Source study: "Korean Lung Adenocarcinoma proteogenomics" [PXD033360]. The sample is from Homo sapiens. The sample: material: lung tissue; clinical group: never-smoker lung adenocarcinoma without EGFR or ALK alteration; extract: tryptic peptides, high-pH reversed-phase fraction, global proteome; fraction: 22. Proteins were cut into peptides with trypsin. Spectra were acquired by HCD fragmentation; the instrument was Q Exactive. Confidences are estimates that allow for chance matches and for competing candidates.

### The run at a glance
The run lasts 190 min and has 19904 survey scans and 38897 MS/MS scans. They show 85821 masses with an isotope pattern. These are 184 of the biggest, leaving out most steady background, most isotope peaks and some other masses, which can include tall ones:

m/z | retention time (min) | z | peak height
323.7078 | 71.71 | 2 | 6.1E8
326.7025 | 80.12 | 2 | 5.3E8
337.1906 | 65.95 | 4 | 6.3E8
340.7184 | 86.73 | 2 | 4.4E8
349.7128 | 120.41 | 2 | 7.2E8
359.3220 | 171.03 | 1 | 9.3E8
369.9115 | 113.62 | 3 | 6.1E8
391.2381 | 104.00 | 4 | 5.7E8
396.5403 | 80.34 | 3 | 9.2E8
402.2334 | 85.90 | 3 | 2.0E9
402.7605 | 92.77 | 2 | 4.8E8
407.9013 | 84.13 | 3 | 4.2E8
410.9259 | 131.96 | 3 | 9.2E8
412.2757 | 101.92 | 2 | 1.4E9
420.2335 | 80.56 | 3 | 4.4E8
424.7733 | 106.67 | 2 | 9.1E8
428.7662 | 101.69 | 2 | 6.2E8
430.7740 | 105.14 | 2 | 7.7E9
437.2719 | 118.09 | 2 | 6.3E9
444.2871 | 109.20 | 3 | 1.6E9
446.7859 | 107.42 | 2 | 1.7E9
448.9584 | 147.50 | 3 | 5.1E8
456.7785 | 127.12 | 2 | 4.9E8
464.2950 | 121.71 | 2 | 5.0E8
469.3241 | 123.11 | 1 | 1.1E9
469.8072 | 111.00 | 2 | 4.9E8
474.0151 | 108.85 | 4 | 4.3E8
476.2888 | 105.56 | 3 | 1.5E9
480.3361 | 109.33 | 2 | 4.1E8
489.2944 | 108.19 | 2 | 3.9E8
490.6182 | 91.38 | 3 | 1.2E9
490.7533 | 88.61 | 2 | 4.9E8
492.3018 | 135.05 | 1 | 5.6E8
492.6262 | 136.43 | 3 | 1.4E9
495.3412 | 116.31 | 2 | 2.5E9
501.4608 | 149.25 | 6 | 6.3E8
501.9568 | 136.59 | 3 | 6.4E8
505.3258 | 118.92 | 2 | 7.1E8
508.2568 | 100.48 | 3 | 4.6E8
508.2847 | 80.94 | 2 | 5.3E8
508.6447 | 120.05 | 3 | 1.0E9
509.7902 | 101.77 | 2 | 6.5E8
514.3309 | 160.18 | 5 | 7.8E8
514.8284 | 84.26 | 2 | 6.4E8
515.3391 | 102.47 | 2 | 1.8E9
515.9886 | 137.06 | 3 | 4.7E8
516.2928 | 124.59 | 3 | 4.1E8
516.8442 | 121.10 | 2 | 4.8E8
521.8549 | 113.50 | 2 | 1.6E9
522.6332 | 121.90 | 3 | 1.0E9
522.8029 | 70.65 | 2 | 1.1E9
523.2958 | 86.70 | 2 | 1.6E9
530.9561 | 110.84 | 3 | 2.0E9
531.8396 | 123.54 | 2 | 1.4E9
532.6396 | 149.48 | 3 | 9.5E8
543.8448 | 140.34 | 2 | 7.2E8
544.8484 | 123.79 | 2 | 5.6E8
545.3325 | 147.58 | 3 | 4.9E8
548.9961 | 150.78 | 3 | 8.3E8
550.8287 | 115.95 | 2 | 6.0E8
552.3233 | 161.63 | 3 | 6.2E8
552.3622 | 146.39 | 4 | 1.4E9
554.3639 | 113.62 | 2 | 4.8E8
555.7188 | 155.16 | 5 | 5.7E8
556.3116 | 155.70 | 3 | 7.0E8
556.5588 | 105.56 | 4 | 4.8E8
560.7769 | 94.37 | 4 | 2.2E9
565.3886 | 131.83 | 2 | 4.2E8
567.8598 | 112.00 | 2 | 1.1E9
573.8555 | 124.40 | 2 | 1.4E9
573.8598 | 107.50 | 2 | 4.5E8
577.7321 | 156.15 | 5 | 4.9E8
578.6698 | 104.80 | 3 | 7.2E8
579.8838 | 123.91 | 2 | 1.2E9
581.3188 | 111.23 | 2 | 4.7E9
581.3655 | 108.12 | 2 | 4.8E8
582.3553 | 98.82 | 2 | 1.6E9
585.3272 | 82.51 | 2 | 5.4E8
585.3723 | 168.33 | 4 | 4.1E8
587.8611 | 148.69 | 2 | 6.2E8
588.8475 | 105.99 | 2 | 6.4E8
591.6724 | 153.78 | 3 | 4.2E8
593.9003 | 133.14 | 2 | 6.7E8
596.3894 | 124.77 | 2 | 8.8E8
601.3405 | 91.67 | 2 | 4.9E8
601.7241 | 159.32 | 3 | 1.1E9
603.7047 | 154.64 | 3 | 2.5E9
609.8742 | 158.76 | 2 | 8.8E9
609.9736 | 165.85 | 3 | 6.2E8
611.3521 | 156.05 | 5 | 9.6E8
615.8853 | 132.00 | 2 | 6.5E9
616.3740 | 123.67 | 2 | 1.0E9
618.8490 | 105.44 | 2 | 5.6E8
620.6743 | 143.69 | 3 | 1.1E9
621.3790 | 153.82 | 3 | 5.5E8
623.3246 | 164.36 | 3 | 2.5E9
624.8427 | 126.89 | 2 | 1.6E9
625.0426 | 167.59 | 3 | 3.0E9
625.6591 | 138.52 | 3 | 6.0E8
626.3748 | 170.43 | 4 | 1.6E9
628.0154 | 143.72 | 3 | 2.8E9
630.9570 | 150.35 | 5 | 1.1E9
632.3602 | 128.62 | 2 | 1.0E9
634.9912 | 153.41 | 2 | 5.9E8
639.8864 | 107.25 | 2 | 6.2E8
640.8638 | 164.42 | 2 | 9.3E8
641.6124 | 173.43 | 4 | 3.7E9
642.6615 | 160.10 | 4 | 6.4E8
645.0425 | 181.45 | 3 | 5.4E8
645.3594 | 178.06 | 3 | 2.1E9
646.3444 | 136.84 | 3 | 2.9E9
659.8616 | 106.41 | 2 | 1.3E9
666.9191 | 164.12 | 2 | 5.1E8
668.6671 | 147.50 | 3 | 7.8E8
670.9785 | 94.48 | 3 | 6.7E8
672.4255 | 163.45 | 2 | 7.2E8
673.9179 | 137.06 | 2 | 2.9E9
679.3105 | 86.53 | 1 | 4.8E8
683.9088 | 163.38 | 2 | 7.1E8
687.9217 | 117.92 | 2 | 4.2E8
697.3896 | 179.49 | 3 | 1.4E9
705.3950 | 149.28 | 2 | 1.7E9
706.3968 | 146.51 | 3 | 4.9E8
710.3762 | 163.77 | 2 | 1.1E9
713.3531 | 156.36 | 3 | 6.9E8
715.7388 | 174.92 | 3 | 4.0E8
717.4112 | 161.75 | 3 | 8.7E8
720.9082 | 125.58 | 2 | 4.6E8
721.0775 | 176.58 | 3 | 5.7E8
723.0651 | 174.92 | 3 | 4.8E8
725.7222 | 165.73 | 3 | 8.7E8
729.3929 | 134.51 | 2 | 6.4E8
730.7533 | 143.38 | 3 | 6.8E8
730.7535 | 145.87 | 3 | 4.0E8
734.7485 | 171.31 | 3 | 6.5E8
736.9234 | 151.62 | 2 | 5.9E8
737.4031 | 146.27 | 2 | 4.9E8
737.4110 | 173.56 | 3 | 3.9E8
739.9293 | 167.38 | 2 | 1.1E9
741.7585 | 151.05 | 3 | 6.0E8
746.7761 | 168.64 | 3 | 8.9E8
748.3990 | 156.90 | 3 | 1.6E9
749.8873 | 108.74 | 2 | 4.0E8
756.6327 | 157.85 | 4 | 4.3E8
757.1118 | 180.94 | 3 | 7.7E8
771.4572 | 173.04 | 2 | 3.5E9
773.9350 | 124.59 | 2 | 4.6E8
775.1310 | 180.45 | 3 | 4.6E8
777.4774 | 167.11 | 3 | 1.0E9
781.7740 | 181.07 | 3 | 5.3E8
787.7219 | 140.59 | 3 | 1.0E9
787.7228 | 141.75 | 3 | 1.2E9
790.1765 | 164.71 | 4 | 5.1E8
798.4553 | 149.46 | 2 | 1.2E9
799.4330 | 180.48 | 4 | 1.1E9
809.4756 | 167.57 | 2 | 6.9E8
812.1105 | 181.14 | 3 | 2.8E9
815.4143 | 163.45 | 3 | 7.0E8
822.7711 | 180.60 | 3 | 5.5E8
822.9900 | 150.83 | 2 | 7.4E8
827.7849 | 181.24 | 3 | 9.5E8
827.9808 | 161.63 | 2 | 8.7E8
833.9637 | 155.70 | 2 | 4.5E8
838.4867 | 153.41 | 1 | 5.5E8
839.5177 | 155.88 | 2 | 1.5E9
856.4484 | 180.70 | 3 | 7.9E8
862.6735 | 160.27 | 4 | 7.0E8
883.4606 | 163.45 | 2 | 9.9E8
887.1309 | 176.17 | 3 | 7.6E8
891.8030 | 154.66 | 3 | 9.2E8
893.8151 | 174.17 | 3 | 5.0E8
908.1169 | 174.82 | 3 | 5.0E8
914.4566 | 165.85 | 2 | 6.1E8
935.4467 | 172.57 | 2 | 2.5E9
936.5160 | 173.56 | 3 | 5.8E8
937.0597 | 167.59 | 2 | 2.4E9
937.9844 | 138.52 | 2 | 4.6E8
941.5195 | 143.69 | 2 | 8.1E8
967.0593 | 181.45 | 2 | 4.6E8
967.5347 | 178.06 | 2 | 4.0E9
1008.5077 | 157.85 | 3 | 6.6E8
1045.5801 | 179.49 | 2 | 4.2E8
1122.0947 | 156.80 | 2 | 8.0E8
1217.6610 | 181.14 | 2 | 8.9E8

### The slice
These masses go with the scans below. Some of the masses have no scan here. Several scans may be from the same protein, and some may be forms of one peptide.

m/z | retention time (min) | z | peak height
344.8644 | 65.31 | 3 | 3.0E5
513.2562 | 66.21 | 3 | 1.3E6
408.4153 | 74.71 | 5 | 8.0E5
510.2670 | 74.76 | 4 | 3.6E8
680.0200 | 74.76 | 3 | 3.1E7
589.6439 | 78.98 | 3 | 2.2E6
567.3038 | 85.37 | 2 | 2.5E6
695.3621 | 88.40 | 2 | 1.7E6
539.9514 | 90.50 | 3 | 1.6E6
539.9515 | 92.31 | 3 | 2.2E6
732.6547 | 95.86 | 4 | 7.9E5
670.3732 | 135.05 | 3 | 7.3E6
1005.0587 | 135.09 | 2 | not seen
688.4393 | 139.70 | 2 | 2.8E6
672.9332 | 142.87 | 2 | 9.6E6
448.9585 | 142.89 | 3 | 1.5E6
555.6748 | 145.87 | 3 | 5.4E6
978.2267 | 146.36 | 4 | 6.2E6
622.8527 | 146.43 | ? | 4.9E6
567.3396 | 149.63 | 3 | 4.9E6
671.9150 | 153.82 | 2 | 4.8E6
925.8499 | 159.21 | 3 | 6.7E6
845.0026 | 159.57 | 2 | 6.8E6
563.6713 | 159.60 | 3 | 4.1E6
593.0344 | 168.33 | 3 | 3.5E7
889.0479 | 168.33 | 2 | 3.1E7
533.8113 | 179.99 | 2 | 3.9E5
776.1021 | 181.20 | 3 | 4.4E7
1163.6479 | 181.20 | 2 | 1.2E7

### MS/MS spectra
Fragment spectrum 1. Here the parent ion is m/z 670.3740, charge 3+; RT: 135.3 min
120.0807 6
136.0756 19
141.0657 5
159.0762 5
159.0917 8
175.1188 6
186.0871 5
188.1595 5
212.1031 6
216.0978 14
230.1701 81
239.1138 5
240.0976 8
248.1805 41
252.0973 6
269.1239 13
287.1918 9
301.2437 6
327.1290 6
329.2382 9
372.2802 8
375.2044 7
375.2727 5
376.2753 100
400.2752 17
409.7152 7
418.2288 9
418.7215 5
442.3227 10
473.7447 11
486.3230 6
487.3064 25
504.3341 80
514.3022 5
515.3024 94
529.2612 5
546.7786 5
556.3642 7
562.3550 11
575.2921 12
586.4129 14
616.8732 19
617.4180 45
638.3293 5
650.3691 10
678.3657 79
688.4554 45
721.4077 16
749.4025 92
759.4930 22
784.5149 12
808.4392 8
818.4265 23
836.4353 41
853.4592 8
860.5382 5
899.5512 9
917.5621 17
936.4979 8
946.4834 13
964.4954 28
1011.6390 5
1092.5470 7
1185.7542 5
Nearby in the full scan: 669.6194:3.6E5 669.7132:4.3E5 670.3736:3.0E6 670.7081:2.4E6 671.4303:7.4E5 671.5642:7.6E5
Shortlist:
  (tmt)-GLDYASQQGTAALQK(tmt) 0.99
Source protein: Bactericidal permeability-increasing protein (BPI, P17213)
Peak identities:
- immonium Y, 136.08
- internal AS-18, 141.07
- internal AS, 159.08
- internal QG, 186.09
- internal SQ, 216.10
- cleaved tag, 230.17
- b1, 287.19
- a2, 372.28
- y1, 376.28
- b2, 400.28
- y2-18, 486.32
- a3, 487.31
- y2, 504.33
- b3, 515.30
- y3, 617.42
- a4, 650.37
- b4, 678.37
- y4, 688.46
- a5, 721.41
- b5, 749.40
- y5, 759.49
- a6, 808.44
- b6-18, 818.43
- b6, 836.44
- y14-17^2, 853.46
- y6, 860.54
- y7-18, 899.55
- y7, 917.56
- a7, 936.50
- b7-18, 946.48
- b7, 964.50
- b8, 1092.55

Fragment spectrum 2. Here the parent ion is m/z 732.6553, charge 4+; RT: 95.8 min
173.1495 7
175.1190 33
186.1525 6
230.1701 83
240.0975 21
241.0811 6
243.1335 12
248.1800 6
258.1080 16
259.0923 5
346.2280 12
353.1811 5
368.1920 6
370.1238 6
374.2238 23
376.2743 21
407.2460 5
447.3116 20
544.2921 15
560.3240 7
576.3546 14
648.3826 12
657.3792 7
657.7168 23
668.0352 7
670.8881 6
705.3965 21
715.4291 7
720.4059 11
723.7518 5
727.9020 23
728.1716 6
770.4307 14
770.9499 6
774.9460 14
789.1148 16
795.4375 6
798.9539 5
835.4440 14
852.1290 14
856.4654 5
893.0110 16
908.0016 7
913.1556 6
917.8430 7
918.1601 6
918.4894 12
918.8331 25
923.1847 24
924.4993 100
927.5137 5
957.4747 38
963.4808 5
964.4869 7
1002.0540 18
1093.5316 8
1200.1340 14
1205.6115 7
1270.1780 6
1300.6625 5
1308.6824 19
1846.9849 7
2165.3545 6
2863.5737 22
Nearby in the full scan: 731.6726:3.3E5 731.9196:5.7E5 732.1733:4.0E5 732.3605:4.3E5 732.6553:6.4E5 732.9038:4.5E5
Shortlist: not identified

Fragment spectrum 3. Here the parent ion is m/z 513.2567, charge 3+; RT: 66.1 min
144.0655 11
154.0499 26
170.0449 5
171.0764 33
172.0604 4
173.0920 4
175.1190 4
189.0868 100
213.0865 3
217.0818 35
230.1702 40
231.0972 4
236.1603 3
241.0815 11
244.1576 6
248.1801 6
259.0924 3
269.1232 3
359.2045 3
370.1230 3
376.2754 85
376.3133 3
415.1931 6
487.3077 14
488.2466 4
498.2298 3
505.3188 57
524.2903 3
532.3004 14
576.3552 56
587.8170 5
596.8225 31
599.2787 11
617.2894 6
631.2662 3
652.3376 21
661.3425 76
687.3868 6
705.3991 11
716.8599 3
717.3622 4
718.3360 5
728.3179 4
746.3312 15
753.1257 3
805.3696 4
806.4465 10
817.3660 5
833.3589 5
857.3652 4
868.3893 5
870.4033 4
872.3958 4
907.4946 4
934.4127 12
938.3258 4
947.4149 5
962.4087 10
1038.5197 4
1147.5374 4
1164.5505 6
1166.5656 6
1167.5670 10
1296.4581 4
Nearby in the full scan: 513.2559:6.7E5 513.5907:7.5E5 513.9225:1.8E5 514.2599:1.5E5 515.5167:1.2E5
Shortlist:
  SEEERTTEAEK(tmt) 0.99
Source protein: Moesin (MSN, P26038)
Peak identities:
- a2, 189.09
- internal TE-18, 213.09
- b2, 217.08
- cleaved tag, 230.17
- internal TE, 231.10
- internal EE-18, 241.08
- y2-18^2, 244.16
- internal EE, 259.09
- internal RTT, 359.20
- y1, 376.28
- internal EER, 415.19
- y2-18, 487.31
- internal ERTT, 488.25
- y2, 505.32
- y7^2, 532.30
- y3, 576.36
- y8-18^2, 587.82
- y8^2, 596.82
- b5, 631.27
- y9-18^2, 652.34
- y9^2, 661.34
- y4-18, 687.39
- y4, 705.40
- y10-18^2, 716.86
- y10-18^2 13C, 717.36
- a7, 805.37
- y5, 806.45
- b7, 833.36
- y6, 907.49
- a8, 934.41
- b8, 962.41

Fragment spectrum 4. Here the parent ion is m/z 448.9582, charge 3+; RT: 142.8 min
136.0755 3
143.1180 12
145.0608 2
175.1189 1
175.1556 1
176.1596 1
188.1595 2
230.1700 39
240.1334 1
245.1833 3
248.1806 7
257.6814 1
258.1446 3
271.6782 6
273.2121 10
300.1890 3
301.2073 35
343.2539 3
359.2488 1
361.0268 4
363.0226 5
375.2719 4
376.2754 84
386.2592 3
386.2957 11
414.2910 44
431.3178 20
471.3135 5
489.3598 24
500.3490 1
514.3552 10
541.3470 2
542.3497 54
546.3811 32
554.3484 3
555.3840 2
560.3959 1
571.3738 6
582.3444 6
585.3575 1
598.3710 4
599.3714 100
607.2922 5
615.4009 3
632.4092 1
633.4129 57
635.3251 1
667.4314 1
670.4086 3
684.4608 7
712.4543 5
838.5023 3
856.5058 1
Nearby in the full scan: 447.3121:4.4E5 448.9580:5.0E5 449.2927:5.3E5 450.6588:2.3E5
Shortlist:
  (tmt)-ALQGISGLK(tmt) 0.99
Source protein: Serine palmitoyltransferase 1 (SPTLC1, O15269)
Peak identities:
- internal SG, 145.06
- cleaved tag, 230.17
- internal GIS-18, 240.13
- y2^2, 245.18
- internal GIS, 258.14
- a1, 273.21
- b1, 301.21
- y1-17, 359.25
- y1, 376.28
- a2, 386.30
- b2, 414.29
- y2, 489.36
- a3, 514.36
- b3, 542.35
- y3, 546.38
- a4, 571.37
- b4-17, 582.34
- b4, 599.37
- y4-18, 615.40
- y4, 633.41
- a5, 684.46
- b5, 712.45
- b7-18, 838.50
- b7, 856.51

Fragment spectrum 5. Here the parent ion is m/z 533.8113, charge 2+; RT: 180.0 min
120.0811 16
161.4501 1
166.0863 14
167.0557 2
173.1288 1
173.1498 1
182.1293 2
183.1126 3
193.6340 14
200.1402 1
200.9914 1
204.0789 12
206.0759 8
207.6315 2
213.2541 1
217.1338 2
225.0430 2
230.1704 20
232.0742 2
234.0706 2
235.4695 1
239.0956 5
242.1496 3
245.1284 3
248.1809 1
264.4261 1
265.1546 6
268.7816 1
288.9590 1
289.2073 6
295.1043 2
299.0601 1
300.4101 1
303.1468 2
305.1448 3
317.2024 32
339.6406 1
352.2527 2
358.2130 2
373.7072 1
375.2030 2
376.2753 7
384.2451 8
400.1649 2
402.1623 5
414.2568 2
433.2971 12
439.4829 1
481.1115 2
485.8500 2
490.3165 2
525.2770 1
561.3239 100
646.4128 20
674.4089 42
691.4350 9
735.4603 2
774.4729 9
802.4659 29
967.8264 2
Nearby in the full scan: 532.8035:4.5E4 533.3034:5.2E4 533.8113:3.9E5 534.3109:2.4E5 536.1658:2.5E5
Shortlist:
  (tmt)-SPFLQVF 0.98
Source protein: Protein transport protein Sec23B (SEC23B, Q15437)
Peak identities:
- immonium F, 120.08
- y1, 166.09
- internal PF-28, 217.13
- cleaved tag, 230.17
- internal LQ, 242.15
- internal PF, 245.13
- y2, 265.15
- a1, 289.21
- b1, 317.20
- internal PFL, 358.21
- y3-18, 375.20
- b2, 414.26
- b3, 561.32
- a4, 646.41
- b4, 674.41
- a5, 774.47
- b5, 802.47

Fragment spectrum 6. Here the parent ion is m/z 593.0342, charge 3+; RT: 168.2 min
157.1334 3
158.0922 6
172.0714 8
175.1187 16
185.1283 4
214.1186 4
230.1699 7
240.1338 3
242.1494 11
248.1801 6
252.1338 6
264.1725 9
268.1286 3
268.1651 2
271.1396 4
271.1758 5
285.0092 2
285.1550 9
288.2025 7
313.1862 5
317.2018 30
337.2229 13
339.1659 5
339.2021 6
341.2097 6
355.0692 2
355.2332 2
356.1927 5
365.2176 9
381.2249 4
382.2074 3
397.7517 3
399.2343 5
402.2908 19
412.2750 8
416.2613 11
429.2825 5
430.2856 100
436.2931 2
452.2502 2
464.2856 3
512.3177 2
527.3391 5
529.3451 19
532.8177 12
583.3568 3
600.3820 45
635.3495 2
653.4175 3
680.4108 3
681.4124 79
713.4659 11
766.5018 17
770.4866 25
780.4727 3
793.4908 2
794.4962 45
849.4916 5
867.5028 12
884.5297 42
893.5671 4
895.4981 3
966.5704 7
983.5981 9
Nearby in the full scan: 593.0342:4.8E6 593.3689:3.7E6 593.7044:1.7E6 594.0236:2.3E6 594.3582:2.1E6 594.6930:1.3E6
Shortlist:
  (tmt)-SIPPGLVNGLALQLR 0.99
Source protein: BH3-interacting domain death agonist (BID, P55957)
Peak identities:
- internal LA-28, 157.13
- y1-17, 158.09
- internal NG, 172.07
- y1, 175.12
- internal LA, 185.13
- internal VN, 214.12
- cleaved tag, 230.17
- internal LQ, 242.15
- internal PPG, 252.13
- internal PGL, 268.17
- internal VNG, 271.14
- y2-17, 271.18
- internal NGL, 285.16
- y2, 288.20
- internal ALQ, 313.19
- b1, 317.20
- internal LQL, 355.23
- internal NGLA, 356.19
- internal IPPG, 365.22
- y3-17, 399.23
- a2, 402.29
- b2-18, 412.28
- y3, 416.26
- b2, 430.29
- internal PPGLV, 464.29
- y4-17, 512.32
- b3, 527.34
- y4, 529.35
- y5-17, 583.36
- y5, 600.38
- a5, 653.42
- b5, 681.41
- y6, 713.47
- a6, 766.50
- y7, 770.49
- b6, 794.50
- y8-17, 867.50
- y8, 884.53
- b7, 893.57
- y9-17, 966.57
- y9, 983.60

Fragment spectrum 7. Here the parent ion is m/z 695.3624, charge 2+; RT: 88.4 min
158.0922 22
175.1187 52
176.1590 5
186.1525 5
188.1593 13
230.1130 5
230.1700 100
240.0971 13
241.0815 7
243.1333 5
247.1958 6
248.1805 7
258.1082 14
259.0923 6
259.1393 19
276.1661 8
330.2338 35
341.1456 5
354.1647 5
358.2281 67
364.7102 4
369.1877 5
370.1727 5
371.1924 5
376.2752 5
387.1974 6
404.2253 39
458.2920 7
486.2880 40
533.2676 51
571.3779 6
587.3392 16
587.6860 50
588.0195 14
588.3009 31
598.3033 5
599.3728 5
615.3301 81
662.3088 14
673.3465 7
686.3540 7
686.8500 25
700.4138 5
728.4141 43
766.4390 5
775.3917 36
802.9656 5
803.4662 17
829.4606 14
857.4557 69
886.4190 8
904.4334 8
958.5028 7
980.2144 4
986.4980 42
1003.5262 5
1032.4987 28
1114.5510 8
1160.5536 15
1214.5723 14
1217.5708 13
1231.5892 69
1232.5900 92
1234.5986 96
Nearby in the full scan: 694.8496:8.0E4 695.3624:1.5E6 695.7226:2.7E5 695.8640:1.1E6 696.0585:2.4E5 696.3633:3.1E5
Shortlist:
  (tmt)-QQELEEQTR 0.99
Source protein: Moesin (MSN, P26038)
Peak identities:
- y1-17, 158.09
- y1, 175.12
- internal QT, 230.11
- cleaved tag, 230.17
- internal QE-18, 240.10
- internal EE-18, 241.08
- internal EL, 243.13
- internal QE, 258.11
- internal EE, 259.09
- y2-17, 259.14
- y2, 276.17
- a1, 330.23
- b1, 358.23
- internal QEL, 371.19
- y3-17, 387.20
- y3, 404.23
- a2, 458.29
- b2, 486.29
- y4, 533.27
- a3, 587.34
- b3-17, 598.30
- b3, 615.33
- y5, 662.31
- prec-18^2, 686.35
- prec-17^2, 686.85
- a4, 700.41
- b4, 728.41
- y6, 775.39
- a5, 829.46
- b5, 857.46
- y7-18, 886.42
- y7, 904.43
- a6, 958.50
- b6, 986.50
- y8, 1032.50
- b7, 1114.55

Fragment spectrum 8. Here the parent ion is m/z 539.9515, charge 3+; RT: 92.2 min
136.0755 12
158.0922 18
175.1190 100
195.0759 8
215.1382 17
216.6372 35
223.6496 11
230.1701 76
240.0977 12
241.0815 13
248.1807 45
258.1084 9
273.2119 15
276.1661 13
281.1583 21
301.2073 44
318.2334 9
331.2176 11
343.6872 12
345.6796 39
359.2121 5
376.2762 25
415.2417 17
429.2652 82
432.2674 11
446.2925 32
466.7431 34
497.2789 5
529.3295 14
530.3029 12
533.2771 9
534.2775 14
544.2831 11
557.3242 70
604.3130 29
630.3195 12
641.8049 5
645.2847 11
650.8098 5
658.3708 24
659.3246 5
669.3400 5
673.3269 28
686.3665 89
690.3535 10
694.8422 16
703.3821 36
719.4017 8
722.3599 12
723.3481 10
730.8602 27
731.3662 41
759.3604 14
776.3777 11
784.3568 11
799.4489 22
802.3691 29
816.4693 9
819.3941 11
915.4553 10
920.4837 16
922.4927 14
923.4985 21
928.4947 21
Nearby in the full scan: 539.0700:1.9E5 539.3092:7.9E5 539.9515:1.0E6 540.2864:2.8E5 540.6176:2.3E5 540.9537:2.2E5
Shortlist:
  (tmt)-AQQELEEQ(deam)TRR 0.99
Source protein: Moesin (MSN, P26038)
Peak identities:
- y1-17, 158.09
- y1, 175.12
- y3^2, 216.64
- cleaved tag, 230.17
- internal QE-18, 240.10
- internal QE, 258.11
- a1, 273.21
- y4^2, 281.16
- b1, 301.21
- y2, 331.22
- y5^2, 345.68
- y3-17, 415.24
- b2, 429.27
- y3, 432.27
- y7^2, 466.74
- a3, 529.33
- prec-17^3, 534.28
- y4-17, 544.28
- b3, 557.32
- y10-17^2, 650.81
- a4, 658.37
- y10^2, 659.32
- b4-17, 669.34
- y5-17, 673.33
- b4, 686.37
- y5, 690.35
- b10^2, 722.36
- b5, 799.45
- y6-17, 802.37
- y6, 819.39
- y7-17, 915.46
- b6, 928.49

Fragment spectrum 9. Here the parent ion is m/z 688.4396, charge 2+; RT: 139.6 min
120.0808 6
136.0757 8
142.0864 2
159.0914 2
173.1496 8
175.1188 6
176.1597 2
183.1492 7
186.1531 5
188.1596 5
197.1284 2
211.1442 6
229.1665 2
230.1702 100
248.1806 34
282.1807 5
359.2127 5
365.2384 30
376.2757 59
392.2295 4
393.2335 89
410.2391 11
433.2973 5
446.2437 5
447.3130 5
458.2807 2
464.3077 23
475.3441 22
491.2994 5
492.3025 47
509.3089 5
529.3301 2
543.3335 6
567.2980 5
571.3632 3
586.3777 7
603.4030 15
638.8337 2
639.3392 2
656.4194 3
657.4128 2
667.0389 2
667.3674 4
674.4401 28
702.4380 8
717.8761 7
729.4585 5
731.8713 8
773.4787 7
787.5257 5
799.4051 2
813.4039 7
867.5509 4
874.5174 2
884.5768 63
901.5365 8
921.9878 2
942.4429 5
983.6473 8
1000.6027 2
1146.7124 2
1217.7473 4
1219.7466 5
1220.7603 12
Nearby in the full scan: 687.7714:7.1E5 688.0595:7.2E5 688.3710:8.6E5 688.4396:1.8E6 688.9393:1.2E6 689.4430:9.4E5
Shortlist:
  (tmt)-YVPIAQVK(tmt) 0.99
Source protein: Transmembrane glycoprotein NMB (GPNMB, Q14956)
Peak identities:
- immonium Y, 136.08
- internal PI-28, 183.15
- internal VP, 197.13
- internal PI, 211.14
- cleaved tag, 230.17
- internal PIA, 282.18
- a1, 365.24
- y1, 376.28
- b1, 393.23
- internal PIAQ, 410.24
- a2, 464.31
- y2, 475.34
- b2, 492.30
- internal PIAQV, 509.31
- y3-17, 586.38
- y3, 603.40
- y4-17, 657.41
- y4, 674.44
- b4, 702.44
- b5, 773.48
- y5, 787.53
- y6-17, 867.55
- y6, 884.58
- b6, 901.54
- y7, 983.65
- b7, 1000.60

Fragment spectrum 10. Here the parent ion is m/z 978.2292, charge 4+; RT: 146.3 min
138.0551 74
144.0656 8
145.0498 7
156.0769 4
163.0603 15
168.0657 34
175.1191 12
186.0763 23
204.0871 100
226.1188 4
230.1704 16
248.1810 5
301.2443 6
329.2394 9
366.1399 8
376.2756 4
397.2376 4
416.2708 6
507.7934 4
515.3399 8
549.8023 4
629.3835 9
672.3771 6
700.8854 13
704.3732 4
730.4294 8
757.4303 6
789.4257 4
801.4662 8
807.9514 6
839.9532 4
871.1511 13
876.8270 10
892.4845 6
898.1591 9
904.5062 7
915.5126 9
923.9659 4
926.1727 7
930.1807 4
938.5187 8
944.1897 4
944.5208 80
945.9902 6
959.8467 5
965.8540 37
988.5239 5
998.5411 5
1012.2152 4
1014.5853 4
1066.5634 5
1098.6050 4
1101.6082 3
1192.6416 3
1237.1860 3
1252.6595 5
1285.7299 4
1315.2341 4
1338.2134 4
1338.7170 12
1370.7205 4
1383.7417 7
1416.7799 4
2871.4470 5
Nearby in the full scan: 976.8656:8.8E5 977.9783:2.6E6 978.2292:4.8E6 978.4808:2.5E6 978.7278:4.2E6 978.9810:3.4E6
Shortlist:
  (tmt)-VSVNTAN(HexNAc2Hex5)VTLGPQLM(ox)EVTVYRR selected as M+1 0.90
Source protein: Transmembrane glycoprotein NMB (GPNMB, Q14956)
Peak identities:
- ox HexNAc fragment, 138.06
- ox HexNAc fragment, 144.07
- ox HexNAc-2H2O, 168.07
- y1, 175.12
- ox HexNAc-H2O, 186.08
- ox HexNAc, 204.09
- internal PQ, 226.12
- cleaved tag, 230.17
- a1, 301.24
- b1, 329.24
- ox HexHexNAc, 366.14
- y6^2, 397.24
- b2, 416.27
- b3, 515.34
- b4, 629.38
- y11-64^2, 672.38
- y11^2, 704.37
- b5, 730.43
- y13-64^2, 757.43
- y13^2, 789.43
- b6, 801.47
- y14-64^2, 807.95
- y14^2, 839.95
- Y0^3, 898.16
- y7-18, 904.51
- b7, 915.51
- Y1^3, 965.85
- b8, 1014.59
- b9-17, 1098.61
- b11, 1285.73

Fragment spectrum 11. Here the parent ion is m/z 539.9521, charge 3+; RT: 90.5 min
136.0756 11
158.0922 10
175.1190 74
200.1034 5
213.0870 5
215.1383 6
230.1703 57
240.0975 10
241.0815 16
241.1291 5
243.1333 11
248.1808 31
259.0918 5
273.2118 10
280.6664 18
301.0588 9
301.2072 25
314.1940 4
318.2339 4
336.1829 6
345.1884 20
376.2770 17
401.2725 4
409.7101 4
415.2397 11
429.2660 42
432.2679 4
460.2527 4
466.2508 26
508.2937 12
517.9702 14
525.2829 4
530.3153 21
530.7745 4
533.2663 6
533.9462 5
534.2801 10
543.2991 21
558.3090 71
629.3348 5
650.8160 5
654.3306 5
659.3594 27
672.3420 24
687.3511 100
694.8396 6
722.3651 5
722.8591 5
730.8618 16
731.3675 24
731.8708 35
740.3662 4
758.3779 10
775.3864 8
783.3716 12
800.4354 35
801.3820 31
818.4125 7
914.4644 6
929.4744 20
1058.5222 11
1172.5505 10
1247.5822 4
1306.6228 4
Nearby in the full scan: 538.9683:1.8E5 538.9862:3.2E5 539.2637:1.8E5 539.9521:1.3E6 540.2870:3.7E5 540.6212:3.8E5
The same precursor as scan 8, but 2 min earlier. A modification may sit on another residue here, which would move the fragments between the two sites. The peaks in common include scan 8's b1, b2, b10^2, y1 and y3.
Shortlist:
  (tmt)-AQQ(deam)ELEEQTRR 0.99
Source protein: Moesin (MSN, P26038)
Peak identities:
- y1-17, 158.09
- y1, 175.12
- internal EL-28, 215.14
- cleaved tag, 230.17
- internal Q(deam)E-18, 241.08
- internal EL, 243.13
- internal Q(deam)E, 259.09
- a1, 273.21
- y4^2, 280.67
- b1, 301.21
- y2-17, 314.19
- y5-18^2, 336.18
- y5^2, 345.19
- a2, 401.27
- y6^2, 409.71
- y3-17, 415.24
- b2, 429.27
- y3, 432.27
- y7^2, 466.25
- a3, 530.32
- y8^2, 530.77
- prec-18^3, 533.95
- prec-17^3, 534.28
- y4-17, 543.30
- b3, 558.31
- y10-17^2, 650.82
- a4, 659.36
- y5-17, 672.34
- b4, 687.35
- b10^2, 722.37
- b5, 800.44
- y6-17, 801.38
- y6, 818.41
- y7-17, 914.46
- b6, 929.47
- b7, 1058.52
- y9-17, 1172.55

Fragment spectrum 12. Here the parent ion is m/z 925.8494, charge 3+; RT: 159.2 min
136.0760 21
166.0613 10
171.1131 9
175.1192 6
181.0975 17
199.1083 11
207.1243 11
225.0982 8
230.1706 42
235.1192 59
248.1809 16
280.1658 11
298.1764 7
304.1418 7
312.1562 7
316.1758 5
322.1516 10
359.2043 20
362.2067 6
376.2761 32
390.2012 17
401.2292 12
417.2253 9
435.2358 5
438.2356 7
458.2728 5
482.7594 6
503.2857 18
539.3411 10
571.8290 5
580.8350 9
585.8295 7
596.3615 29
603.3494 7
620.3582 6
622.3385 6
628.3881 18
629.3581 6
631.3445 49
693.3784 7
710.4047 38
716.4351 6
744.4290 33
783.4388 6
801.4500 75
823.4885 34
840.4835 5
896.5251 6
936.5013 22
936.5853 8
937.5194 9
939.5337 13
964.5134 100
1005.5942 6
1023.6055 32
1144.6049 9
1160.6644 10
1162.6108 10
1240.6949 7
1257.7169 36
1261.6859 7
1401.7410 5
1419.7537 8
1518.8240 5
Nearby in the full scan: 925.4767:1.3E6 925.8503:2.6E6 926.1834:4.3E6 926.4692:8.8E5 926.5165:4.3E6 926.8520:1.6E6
Shortlist:
  (tmt)-C(cam)LQIGYPTVASVPHSIINGYK(tmt) 0.99
Source protein: Large ribosomal subunit protein uL10 (RPLP0, P05388)
Peak identities:
- immonium Y, 136.08
- internal IG, 171.11
- internal PT-18, 181.10
- internal PT, 199.11
- internal PH-28, 207.12
- internal HS, 225.10
- cleaved tag, 230.17
- internal PH, 235.12
- internal PTV-18, 280.17
- internal PTV, 298.18
- internal PHS-18, 304.14
- internal PHS, 322.15
- a1, 362.21
- y1, 376.28
- b1, 390.20
- internal PHSI, 435.24
- b2, 503.29
- y2, 539.34
- y8-18^2, 571.83
- y8^2, 580.84
- y3, 596.36
- a3, 603.35
- y9-18^2, 620.36
- y9^2, 629.36
- b3, 631.34
- y4-17, 693.38
- y4, 710.40
- a4, 716.44
- b4, 744.43
- b5-18, 783.44
- b5, 801.45
- y5, 823.49
- b6, 964.51
- y7-18, 1005.59
- y7, 1023.61
- b8-18, 1144.60
- y8, 1160.66
- b8, 1162.61
- y9-17, 1240.69
- y9, 1257.72
- b9, 1261.69
- b11-18, 1401.74
- b11, 1419.75
- b12, 1518.82

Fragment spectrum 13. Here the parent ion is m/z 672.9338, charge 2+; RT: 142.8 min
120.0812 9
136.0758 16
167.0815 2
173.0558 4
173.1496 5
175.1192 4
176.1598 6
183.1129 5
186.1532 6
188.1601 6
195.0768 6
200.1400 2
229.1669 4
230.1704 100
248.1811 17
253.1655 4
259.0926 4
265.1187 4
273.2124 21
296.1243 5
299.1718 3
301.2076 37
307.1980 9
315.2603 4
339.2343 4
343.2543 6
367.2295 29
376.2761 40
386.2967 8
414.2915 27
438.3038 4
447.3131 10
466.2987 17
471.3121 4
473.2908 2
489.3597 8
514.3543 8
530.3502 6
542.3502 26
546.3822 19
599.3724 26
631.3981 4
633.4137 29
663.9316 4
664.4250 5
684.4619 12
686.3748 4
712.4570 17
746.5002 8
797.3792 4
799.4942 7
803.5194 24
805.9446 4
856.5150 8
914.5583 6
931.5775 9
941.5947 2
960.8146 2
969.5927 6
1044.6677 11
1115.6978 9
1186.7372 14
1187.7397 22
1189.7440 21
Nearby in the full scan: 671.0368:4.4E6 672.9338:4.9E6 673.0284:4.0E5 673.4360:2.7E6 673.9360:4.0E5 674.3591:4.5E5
The same neutral mass as scan 4, in a different charge state and at about the same time. Recurring here: scan 4's b3, b4, b5, b7, y1, y2, y3 and y4.
Shortlist:
  (tmt)-ALQGISGLK(tmt) 0.99
Source protein: Serine palmitoyltransferase 1 (SPTLC1, O15269)
Peak identities:
- cleaved tag, 230.17
- a1, 273.21
- internal LQG, 299.17
- b1, 301.21
- y1, 376.28
- a2, 386.30
- b2, 414.29
- y2, 489.36
- a3, 514.35
- b3, 542.35
- y3, 546.38
- b4, 599.37
- y4, 633.41
- prec-18^2, 663.93
- prec-17^2, 664.43
- a5, 684.46
- b5, 712.46
- y5, 746.50
- b6, 799.49
- y6, 803.52
- b7, 856.52
- y7-17, 914.56
- y7, 931.58
- a8, 941.59
- b8, 969.59
- y8, 1044.67

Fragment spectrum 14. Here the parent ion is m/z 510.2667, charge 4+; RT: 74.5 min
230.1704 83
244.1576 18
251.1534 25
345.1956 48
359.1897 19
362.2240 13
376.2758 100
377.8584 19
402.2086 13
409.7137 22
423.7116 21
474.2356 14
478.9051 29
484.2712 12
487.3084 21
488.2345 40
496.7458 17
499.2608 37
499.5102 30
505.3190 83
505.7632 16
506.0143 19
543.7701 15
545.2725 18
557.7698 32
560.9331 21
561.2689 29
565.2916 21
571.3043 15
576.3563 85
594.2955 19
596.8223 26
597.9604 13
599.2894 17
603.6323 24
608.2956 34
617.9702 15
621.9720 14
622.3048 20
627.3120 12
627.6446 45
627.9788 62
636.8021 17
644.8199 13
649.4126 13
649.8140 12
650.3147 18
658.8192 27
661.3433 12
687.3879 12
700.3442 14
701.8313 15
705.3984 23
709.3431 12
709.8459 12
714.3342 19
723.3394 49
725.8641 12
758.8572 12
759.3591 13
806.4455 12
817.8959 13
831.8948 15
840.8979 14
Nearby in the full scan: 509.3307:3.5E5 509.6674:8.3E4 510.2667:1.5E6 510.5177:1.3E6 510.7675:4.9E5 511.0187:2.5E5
Against scan 3, this peptide measures about 500.29 Da heavier. Shared peaks include that scan's y1, y2, y3, y4, y5, y8^2 and y9^2.
Shortlist:
  (tmt)-DRSEEERTTEAEK(tmt) 0.99
Source protein: Moesin (MSN, P26038)
Peak identities:
- cleaved tag, 230.17
- y2-18^2, 244.16
- b2^2, 251.15
- b1, 345.20
- b4^2, 359.19
- y1, 376.28
- b7^3, 377.86
- b5^2, 423.71
- b2-17, 484.27
- y2-18, 487.31
- b6^2, 488.23
- y2, 505.32
- prec-18^4, 505.76
- prec-17^4, 506.01
- b7-17^2, 557.77
- y12^3, 565.29
- b3-17, 571.30
- y3, 576.36
- y8^2, 596.82
- b8-17^2, 608.30
- b9-17^2, 658.82
- y9^2, 661.34
- y4-18, 687.39
- b4-17, 700.34
- y4, 705.40
- b10-17^2, 723.34
- y10^2, 725.86
- b11-17^2, 758.86
- b11-17^2 13C, 759.36
- y5, 806.45
- b12^2, 831.89

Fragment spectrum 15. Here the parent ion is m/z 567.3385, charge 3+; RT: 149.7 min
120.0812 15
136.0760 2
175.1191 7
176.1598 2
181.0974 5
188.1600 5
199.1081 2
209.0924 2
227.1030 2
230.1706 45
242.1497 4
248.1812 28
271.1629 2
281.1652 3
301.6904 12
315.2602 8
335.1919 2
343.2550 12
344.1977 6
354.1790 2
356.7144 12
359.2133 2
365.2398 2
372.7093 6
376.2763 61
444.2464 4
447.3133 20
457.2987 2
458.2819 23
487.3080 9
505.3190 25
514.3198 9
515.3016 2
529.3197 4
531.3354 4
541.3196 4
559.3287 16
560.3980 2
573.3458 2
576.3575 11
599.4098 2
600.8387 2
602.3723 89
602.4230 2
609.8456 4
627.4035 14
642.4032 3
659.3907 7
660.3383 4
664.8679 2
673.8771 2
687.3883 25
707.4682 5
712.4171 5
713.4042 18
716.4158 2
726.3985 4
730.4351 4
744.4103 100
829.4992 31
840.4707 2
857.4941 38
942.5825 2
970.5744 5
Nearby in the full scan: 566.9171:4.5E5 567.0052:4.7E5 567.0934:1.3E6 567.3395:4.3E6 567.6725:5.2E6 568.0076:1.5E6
Shortlist:
  (tmt)-LDTQGLLQPEK(tmt) 0.99
Source protein: Cytochrome P450 3A5 (CYP3A5, P20815)
Peak identities:
- internal PE-28, 199.11
- internal PE-18, 209.09
- internal PE, 227.10
- cleaved tag, 230.17
- internal LQ, 242.15
- y3^2, 301.69
- a1, 315.26
- b1, 343.26
- y4-18^2, 356.71
- y1, 376.28
- b2, 458.28
- y2-18, 487.31
- y2, 505.32
- a3, 531.34
- b3-18, 541.32
- b3, 559.33
- y3, 602.37
- a4, 659.39
- b4, 687.39
- y4-18, 712.42
- y4-17, 713.40
- a5, 716.42
- b5-18, 726.40
- y4, 730.44
- b5, 744.41
- a6, 829.50
- b6-17, 840.47
- b6, 857.49
- a7, 942.58
- b7, 970.57

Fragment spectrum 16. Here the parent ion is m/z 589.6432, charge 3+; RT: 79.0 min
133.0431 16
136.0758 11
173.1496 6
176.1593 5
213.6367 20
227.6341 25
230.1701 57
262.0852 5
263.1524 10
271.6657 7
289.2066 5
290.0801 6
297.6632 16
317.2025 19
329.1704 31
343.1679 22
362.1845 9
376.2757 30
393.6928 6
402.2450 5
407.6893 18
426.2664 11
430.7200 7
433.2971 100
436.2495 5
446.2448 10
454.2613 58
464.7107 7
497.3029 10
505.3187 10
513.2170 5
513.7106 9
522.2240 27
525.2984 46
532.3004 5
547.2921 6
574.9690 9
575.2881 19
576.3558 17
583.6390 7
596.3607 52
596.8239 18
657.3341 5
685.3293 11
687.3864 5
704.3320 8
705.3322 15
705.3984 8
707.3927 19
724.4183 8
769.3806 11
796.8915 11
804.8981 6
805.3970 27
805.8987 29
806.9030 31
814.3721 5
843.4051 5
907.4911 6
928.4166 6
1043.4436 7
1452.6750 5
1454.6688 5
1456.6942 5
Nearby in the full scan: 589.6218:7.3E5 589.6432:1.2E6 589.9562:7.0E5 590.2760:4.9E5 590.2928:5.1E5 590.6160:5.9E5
Against scan 3, the neutral mass is about 229.16 Da heavier. The peaks in common include scan 3's y1, y2, y3, y4, y6, y7^2 and y8^2. Shifted by that mass: that scan's b2 to 446.24.
Shortlist:
  (tmt)-SEEERTTEAEK(tmt) 0.99
Source protein: Moesin (MSN, P26038)
Peak identities:
- cleaved tag, 230.17
- a1, 289.21
- b1, 317.20
- y1, 376.28
- b5^2, 430.72
- b2, 446.24
- y2, 505.32
- y7^2, 532.30
- a3, 547.29
- b3, 575.29
- y3, 576.36
- prec-18^3, 583.64
- y8^2, 596.82
- y4-18, 687.39
- b4, 704.33
- y4, 705.40
- b5-17, 843.41
- y6, 907.49

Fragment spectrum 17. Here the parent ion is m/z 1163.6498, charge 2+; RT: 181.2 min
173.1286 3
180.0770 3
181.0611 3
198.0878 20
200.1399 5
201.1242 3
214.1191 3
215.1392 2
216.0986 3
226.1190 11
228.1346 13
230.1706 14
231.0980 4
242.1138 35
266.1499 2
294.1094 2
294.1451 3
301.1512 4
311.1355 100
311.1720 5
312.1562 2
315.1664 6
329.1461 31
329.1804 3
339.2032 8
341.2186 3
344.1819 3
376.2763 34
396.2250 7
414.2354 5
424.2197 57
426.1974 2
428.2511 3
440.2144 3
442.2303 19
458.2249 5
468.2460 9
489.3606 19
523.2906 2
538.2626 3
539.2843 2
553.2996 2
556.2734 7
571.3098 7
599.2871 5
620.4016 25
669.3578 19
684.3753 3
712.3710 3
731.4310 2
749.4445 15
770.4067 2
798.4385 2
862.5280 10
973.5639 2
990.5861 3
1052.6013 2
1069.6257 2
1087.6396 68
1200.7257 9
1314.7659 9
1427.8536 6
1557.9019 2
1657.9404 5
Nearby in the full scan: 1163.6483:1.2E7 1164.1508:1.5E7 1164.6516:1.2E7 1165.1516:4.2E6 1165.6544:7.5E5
Shortlist:
  (ac)-AQSINITELNLPQLEMLK(tmt) 0.99
Source protein: Prefoldin subunit 5 (PFDN5, Q99471)
Peak identities:
- internal SI-28, 173.13
- internal QS-18, 198.09
- internal IN-28, 200.14
- internal SI, 201.12
- a2, 214.12
- internal IT, 215.14
- internal QS, 216.10
- internal PQ, 226.12
- internal IN, 228.13
- cleaved tag, 230.17
- internal TE, 231.10
- b2, 242.11
- a3, 301.15
- b3-18, 311.14
- internal QSI-18, 311.17
- internal SIN, 315.17
- b3, 329.15
- internal QSI, 329.18
- internal LPQ, 339.20
- internal INI, 341.22
- internal ITE, 344.18
- y1, 376.28
- a4, 414.24
- b4-18, 424.22
- internal SINI, 428.25
- b4, 442.23
- internal NITE, 458.22
- internal PQLE, 468.25
- y2, 489.36
- b5-18, 538.26
- b5, 556.27
- internal PQLEM, 599.29
- y3, 620.40
- b6, 669.36
- internal PQLEML, 712.37
- y4-18, 731.43
- y4, 749.44
- b7, 770.41
- y5, 862.53
- y6-17, 973.56
- y6, 990.59
- y7-18, 1069.63
- y7, 1087.64
- y8, 1200.73
- y9, 1314.77
- y10, 1427.85
- y12, 1657.94

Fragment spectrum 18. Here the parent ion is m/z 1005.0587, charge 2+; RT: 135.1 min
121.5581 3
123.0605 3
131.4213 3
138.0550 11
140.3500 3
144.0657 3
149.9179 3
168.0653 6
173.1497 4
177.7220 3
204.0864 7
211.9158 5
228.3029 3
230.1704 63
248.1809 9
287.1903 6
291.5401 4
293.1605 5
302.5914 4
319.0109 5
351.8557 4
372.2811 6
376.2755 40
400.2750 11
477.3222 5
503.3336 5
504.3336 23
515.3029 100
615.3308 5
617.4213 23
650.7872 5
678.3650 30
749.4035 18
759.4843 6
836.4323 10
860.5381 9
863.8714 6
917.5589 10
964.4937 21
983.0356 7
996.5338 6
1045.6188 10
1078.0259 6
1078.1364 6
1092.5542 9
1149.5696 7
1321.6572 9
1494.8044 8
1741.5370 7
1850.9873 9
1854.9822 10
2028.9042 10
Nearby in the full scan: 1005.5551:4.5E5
Same neutral mass as scan 1, at another charge and at about the same time. The peaks in common include scan 1's b7, b8, y1, y2, y3, y5, y6 and y7.
Shortlist:
  (tmt)-GLDYASQQGTAALQK(tmt) 0.99
Source protein: Bactericidal permeability-increasing protein (BPI, P17213)
Peak identities:
- cleaved tag, 230.17
- b1, 287.19
- a2, 372.28
- y1, 376.28
- b2, 400.28
- y2, 504.33
- b3, 515.30
- y3, 617.42
- b4, 678.37
- b5, 749.40
- y5, 759.48
- b6, 836.43
- y6, 860.54
- y7, 917.56
- b7, 964.49
- prec-17^2, 996.53
- y8, 1045.62
- b8, 1092.55
- b9, 1149.57
- b11, 1321.66
- y12, 1494.80

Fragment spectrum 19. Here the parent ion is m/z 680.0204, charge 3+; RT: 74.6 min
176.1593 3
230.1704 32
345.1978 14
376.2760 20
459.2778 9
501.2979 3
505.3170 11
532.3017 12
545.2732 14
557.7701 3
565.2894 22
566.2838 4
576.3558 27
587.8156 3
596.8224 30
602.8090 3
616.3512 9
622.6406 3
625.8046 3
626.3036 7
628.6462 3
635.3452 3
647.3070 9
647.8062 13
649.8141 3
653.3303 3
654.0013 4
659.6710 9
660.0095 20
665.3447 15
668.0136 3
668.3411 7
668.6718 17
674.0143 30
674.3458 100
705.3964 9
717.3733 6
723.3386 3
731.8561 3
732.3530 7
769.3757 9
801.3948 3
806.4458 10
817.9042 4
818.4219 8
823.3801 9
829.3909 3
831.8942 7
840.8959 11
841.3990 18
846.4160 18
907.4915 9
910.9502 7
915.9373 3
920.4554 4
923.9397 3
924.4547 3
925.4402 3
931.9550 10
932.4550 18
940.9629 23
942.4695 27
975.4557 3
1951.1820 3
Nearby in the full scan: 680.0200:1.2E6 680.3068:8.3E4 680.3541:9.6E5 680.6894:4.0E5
Same neutral mass as scan 14, at another charge and at about the same time. The peaks in common include scan 14's b12^2, y1, y2, y3, y4, y5, y8^2 and y12^3.
Shortlist:
  (tmt)-DRSEEERTTEAEK(tmt) 0.99
Source protein: Moesin (MSN, P26038)
Peak identities:
- cleaved tag, 230.17
- b1, 345.20
- y1, 376.28
- b2, 501.30
- y2, 505.32
- y7^2, 532.30
- b7-17^2, 557.77
- y12^3, 565.29
- b7^2, 566.28
- y3, 576.36
- y8-18^2, 587.82
- y8^2, 596.82
- prec-18^3, 674.01
- prec-17^3, 674.35
- y4, 705.40
- b4, 717.37
- b10-17^2, 723.34
- b10^2, 731.86
- y11^2, 769.38
- y5, 806.45
- a5, 818.42
- b12-17^2, 823.38
- b5-17, 829.39
- b12^2, 831.89
- b5, 846.42
- y6, 907.49
- b6, 975.46

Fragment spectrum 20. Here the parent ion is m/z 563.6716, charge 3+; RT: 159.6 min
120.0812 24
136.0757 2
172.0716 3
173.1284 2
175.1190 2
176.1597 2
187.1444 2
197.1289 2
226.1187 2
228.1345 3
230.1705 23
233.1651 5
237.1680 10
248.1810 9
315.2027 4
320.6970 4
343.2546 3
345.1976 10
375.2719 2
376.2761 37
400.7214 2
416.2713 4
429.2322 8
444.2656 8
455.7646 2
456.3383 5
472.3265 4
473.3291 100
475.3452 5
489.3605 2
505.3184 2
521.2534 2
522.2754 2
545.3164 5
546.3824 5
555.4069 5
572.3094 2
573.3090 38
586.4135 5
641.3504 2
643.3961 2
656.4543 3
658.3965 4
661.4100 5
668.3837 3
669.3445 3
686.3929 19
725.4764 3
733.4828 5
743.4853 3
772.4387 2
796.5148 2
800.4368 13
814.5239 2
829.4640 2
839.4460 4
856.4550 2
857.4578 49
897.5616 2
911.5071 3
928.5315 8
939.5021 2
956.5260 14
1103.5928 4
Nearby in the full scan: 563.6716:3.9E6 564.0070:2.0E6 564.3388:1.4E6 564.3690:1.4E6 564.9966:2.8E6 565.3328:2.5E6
Shortlist:
  (tmt)-DVEINGVFIPK(tmt) 0.99
Source protein: Cytochrome P450 3A5 (CYP3A5, P20815)
Peak identities:
- immonium F, 120.08
- internal NG, 172.07
- internal IN, 228.13
- cleaved tag, 230.17
- y2^2, 237.17
- b1, 345.20
- y1, 376.28
- a2, 416.27
- b2, 444.27
- y2, 473.33
- a3, 545.32
- b3, 573.31
- y3, 586.41
- a4, 658.40
- b4-18, 668.38
- b4, 686.39
- y4, 733.48
- a5, 772.44
- b5, 800.44
- a6, 829.46
- b6-18, 839.45
- b6, 857.46
- a7, 928.53
- b7-17, 939.50
- b7, 956.53
- b8, 1103.59

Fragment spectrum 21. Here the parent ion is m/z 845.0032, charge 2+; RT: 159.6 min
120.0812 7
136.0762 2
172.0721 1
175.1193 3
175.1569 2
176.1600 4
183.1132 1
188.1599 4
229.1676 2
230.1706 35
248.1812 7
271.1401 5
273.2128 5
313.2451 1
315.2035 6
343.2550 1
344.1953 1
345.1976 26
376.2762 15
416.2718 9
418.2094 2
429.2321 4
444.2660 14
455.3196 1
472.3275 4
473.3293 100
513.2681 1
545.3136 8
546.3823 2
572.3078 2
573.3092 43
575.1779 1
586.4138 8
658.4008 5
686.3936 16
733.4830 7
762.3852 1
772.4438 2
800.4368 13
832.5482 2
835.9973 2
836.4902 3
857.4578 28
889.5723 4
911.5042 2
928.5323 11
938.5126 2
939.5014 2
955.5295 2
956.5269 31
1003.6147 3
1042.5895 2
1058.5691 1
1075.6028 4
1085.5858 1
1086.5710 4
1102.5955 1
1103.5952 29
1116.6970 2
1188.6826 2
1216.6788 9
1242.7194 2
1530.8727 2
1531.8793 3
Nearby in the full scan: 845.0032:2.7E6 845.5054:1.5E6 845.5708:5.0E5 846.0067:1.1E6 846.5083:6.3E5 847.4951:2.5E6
The same neutral mass as scan 20, in a different charge state and at about the same time. Shared peaks include scan 20's b5, b6, b7, b8, y1, y2, y3 and y4.
Shortlist:
  (tmt)-DVEINGVFIPK(tmt) 0.99
Source protein: Cytochrome P450 3A5 (CYP3A5, P20815)
Peak identities:
- immonium F, 120.08
- internal NG, 172.07
- cleaved tag, 230.17
- internal NGV, 271.14
- b1, 345.20
- y1, 376.28
- a2, 416.27
- internal NGVF, 418.21
- b2, 444.27
- y2-18, 455.32
- y2, 473.33
- a3, 545.31
- b3, 573.31
- y3, 586.41
- a4, 658.40
- b4, 686.39
- y4, 733.48
- a5, 772.44
- b5, 800.44
- y5, 832.55
- prec-18^2, 836.00
- prec-17^2, 836.49
- b6, 857.46
- y6, 889.57
- a7, 928.53
- b7-18, 938.51
- b7-17, 939.50
- b7, 956.53
- y7, 1003.61
- a8, 1075.60
- b8-18, 1085.59
- b8-17, 1086.57
- b8, 1103.60
- y8, 1116.70
- a9, 1188.68
- b9, 1216.68

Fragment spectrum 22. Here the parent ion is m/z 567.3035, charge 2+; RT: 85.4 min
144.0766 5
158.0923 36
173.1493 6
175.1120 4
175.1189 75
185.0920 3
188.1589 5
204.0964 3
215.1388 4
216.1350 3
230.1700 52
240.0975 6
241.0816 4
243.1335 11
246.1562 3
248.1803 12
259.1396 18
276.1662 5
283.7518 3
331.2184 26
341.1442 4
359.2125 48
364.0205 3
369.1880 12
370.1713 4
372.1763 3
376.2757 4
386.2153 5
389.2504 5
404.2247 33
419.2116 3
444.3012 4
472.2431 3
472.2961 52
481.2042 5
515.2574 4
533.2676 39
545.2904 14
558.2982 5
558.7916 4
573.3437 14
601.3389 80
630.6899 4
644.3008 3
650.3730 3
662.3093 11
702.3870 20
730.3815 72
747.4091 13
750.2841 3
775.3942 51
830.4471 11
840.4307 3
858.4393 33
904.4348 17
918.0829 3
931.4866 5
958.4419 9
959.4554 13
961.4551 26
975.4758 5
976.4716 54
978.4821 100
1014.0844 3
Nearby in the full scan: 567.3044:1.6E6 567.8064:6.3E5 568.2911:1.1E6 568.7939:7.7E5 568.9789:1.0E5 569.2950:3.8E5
Compared with scan 7, the neutral mass is about 256.12 Da lighter. Shared peaks include that scan's y1, y2, y3, y4, y5 and y6. Shifted by that mass: scan 7's b3 to 359.21 (b1 here), b4 to 472.30 (b2 here), b5 to 601.34 (b3 here), b6 to 730.38 (b4 here), b7 to 858.44 (b5 here).
Shortlist:
  (tmt)-ELEEQTR 0.99
Source protein: Moesin (MSN, P26038) (or a close relative)
Peak identities:
- y1-17, 158.09
- y1, 175.12
- internal LE-28, 215.14
- cleaved tag, 230.17
- internal LE, 243.13
- y2-17, 259.14
- y2, 276.17
- a1, 331.22
- b1, 359.21
- internal LEE, 372.18
- y3-18, 386.22
- y3, 404.22
- a2, 444.30
- b2, 472.30
- y4-18, 515.26
- y4, 533.27
- prec-18^2, 558.30
- prec-17^2, 558.79
- a3, 573.34
- b3, 601.34
- y5-18, 644.30
- y5, 662.31
- a4, 702.39
- b4, 730.38
- y6, 775.39
- a5, 830.45
- b5-18, 840.43
- b5, 858.44

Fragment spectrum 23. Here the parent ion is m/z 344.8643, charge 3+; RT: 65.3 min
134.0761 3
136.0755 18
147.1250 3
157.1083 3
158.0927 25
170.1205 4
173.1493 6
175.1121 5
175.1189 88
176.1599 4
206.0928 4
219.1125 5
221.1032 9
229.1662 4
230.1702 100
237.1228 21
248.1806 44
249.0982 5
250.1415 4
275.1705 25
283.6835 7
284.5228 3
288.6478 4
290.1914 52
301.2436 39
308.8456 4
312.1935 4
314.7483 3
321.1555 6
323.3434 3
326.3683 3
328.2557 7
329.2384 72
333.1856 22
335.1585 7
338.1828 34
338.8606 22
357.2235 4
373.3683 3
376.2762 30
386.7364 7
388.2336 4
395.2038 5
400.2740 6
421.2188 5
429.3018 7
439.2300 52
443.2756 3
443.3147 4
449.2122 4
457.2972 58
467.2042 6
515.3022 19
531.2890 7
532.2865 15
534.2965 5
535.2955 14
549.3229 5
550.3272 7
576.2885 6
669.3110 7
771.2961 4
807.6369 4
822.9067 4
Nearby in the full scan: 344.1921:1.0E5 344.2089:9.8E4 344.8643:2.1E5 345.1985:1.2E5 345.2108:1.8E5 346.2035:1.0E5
Shortlist:
  (tmt)-VAGHTYR 0.30
  (tmt)-VAGTHYR 0.15
Peak identities (top candidate):
- immonium Y, 136.08
- y1-18, 157.11
- y1-17, 158.09
- y1, 175.12
- cleaved tag, 230.17
- y4^2, 288.65
- a1, 301.24
- y2-17, 321.16
- b1, 329.24
- y2, 338.18
- prec-18^3, 338.86
- b2, 400.27
- y3-18, 421.22
- a3, 429.30
- y3, 439.23
- b3, 457.30
- y4, 576.29

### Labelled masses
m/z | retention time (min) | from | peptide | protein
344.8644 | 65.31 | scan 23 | (tmt)-VAGHTYR (only a guess) | -
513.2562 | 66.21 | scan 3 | SEEERTTEAEK(tmt) | MSN
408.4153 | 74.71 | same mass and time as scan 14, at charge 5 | (tmt)-DRSEEERTTEAEK(tmt) | MSN
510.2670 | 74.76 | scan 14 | (tmt)-DRSEEERTTEAEK(tmt) | MSN
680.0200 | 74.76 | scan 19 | (tmt)-DRSEEERTTEAEK(tmt) | MSN
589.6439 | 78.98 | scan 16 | (tmt)-SEEERTTEAEK(tmt) | MSN
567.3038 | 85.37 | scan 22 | (tmt)-ELEEQTR | MSN (or a close relative)
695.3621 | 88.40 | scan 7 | (tmt)-QQELEEQTR | MSN
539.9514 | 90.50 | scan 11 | (tmt)-AQQ(deam)ELEEQTRR | MSN
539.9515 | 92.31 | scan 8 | (tmt)-AQQELEEQ(deam)TRR | MSN
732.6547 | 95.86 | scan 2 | unassigned | -
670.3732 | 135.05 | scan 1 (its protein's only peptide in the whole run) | (tmt)-GLDYASQQGTAALQK(tmt) | BPI (rests on one peptide)
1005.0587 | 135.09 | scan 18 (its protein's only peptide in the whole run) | (tmt)-GLDYASQQGTAALQK(tmt) | BPI (rests on one peptide)
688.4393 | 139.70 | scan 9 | (tmt)-YVPIAQVK(tmt) | GPNMB
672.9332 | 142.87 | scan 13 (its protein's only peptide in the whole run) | (tmt)-ALQGISGLK(tmt) | SPTLC1 (rests on one peptide)
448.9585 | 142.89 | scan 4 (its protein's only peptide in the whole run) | (tmt)-ALQGISGLK(tmt) | SPTLC1 (rests on one peptide)
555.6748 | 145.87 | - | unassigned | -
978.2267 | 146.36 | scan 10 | (tmt)-VSVNTAN(HexNAc2Hex5)VTLGPQLM(ox)EVTVYRR selected as M+1 | GPNMB
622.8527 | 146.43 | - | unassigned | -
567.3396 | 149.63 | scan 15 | (tmt)-LDTQGLLQPEK(tmt) | CYP3A5
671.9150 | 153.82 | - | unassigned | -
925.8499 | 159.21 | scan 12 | (tmt)-C(cam)LQIGYPTVASVPHSIINGYK(tmt) | RPLP0
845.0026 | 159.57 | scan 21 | (tmt)-DVEINGVFIPK(tmt) | CYP3A5
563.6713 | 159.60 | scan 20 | (tmt)-DVEINGVFIPK(tmt) | CYP3A5
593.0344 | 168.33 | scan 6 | (tmt)-SIPPGLVNGLALQLR | BID
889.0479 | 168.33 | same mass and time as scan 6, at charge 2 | (tmt)-SIPPGLVNGLALQLR | BID
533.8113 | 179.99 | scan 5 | (tmt)-SPFLQVF | SEC23B
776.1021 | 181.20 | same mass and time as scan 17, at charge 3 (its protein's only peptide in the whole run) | (ac)-AQSINITELNLPQLEMLK(tmt) | PFDN5 (rests on one peptide)
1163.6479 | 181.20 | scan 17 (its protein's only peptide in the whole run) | (ac)-AQSINITELNLPQLEMLK(tmt) | PFDN5 (rests on one peptide)

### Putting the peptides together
- Scans 3, 7, 8, 11, 14, 16, 19 and 22: 5 peptides of Moesin (MSN, P26038). These scans cover residues 361-371 and 502-514 of its 577 residues. 1 of the peptides could also come from a close relative.
- Scans 9 and 10: 2 peptides of Transmembrane glycoprotein NMB (GPNMB, Q14956). These scans cover residues 194-215 and 220-227 of its 572 residues.
- Scans 15, 20 and 21: 2 peptides of Cytochrome P450 3A5 (CYP3A5, P20815). These scans cover residues 380-390 and 476-486 of its 502 residues.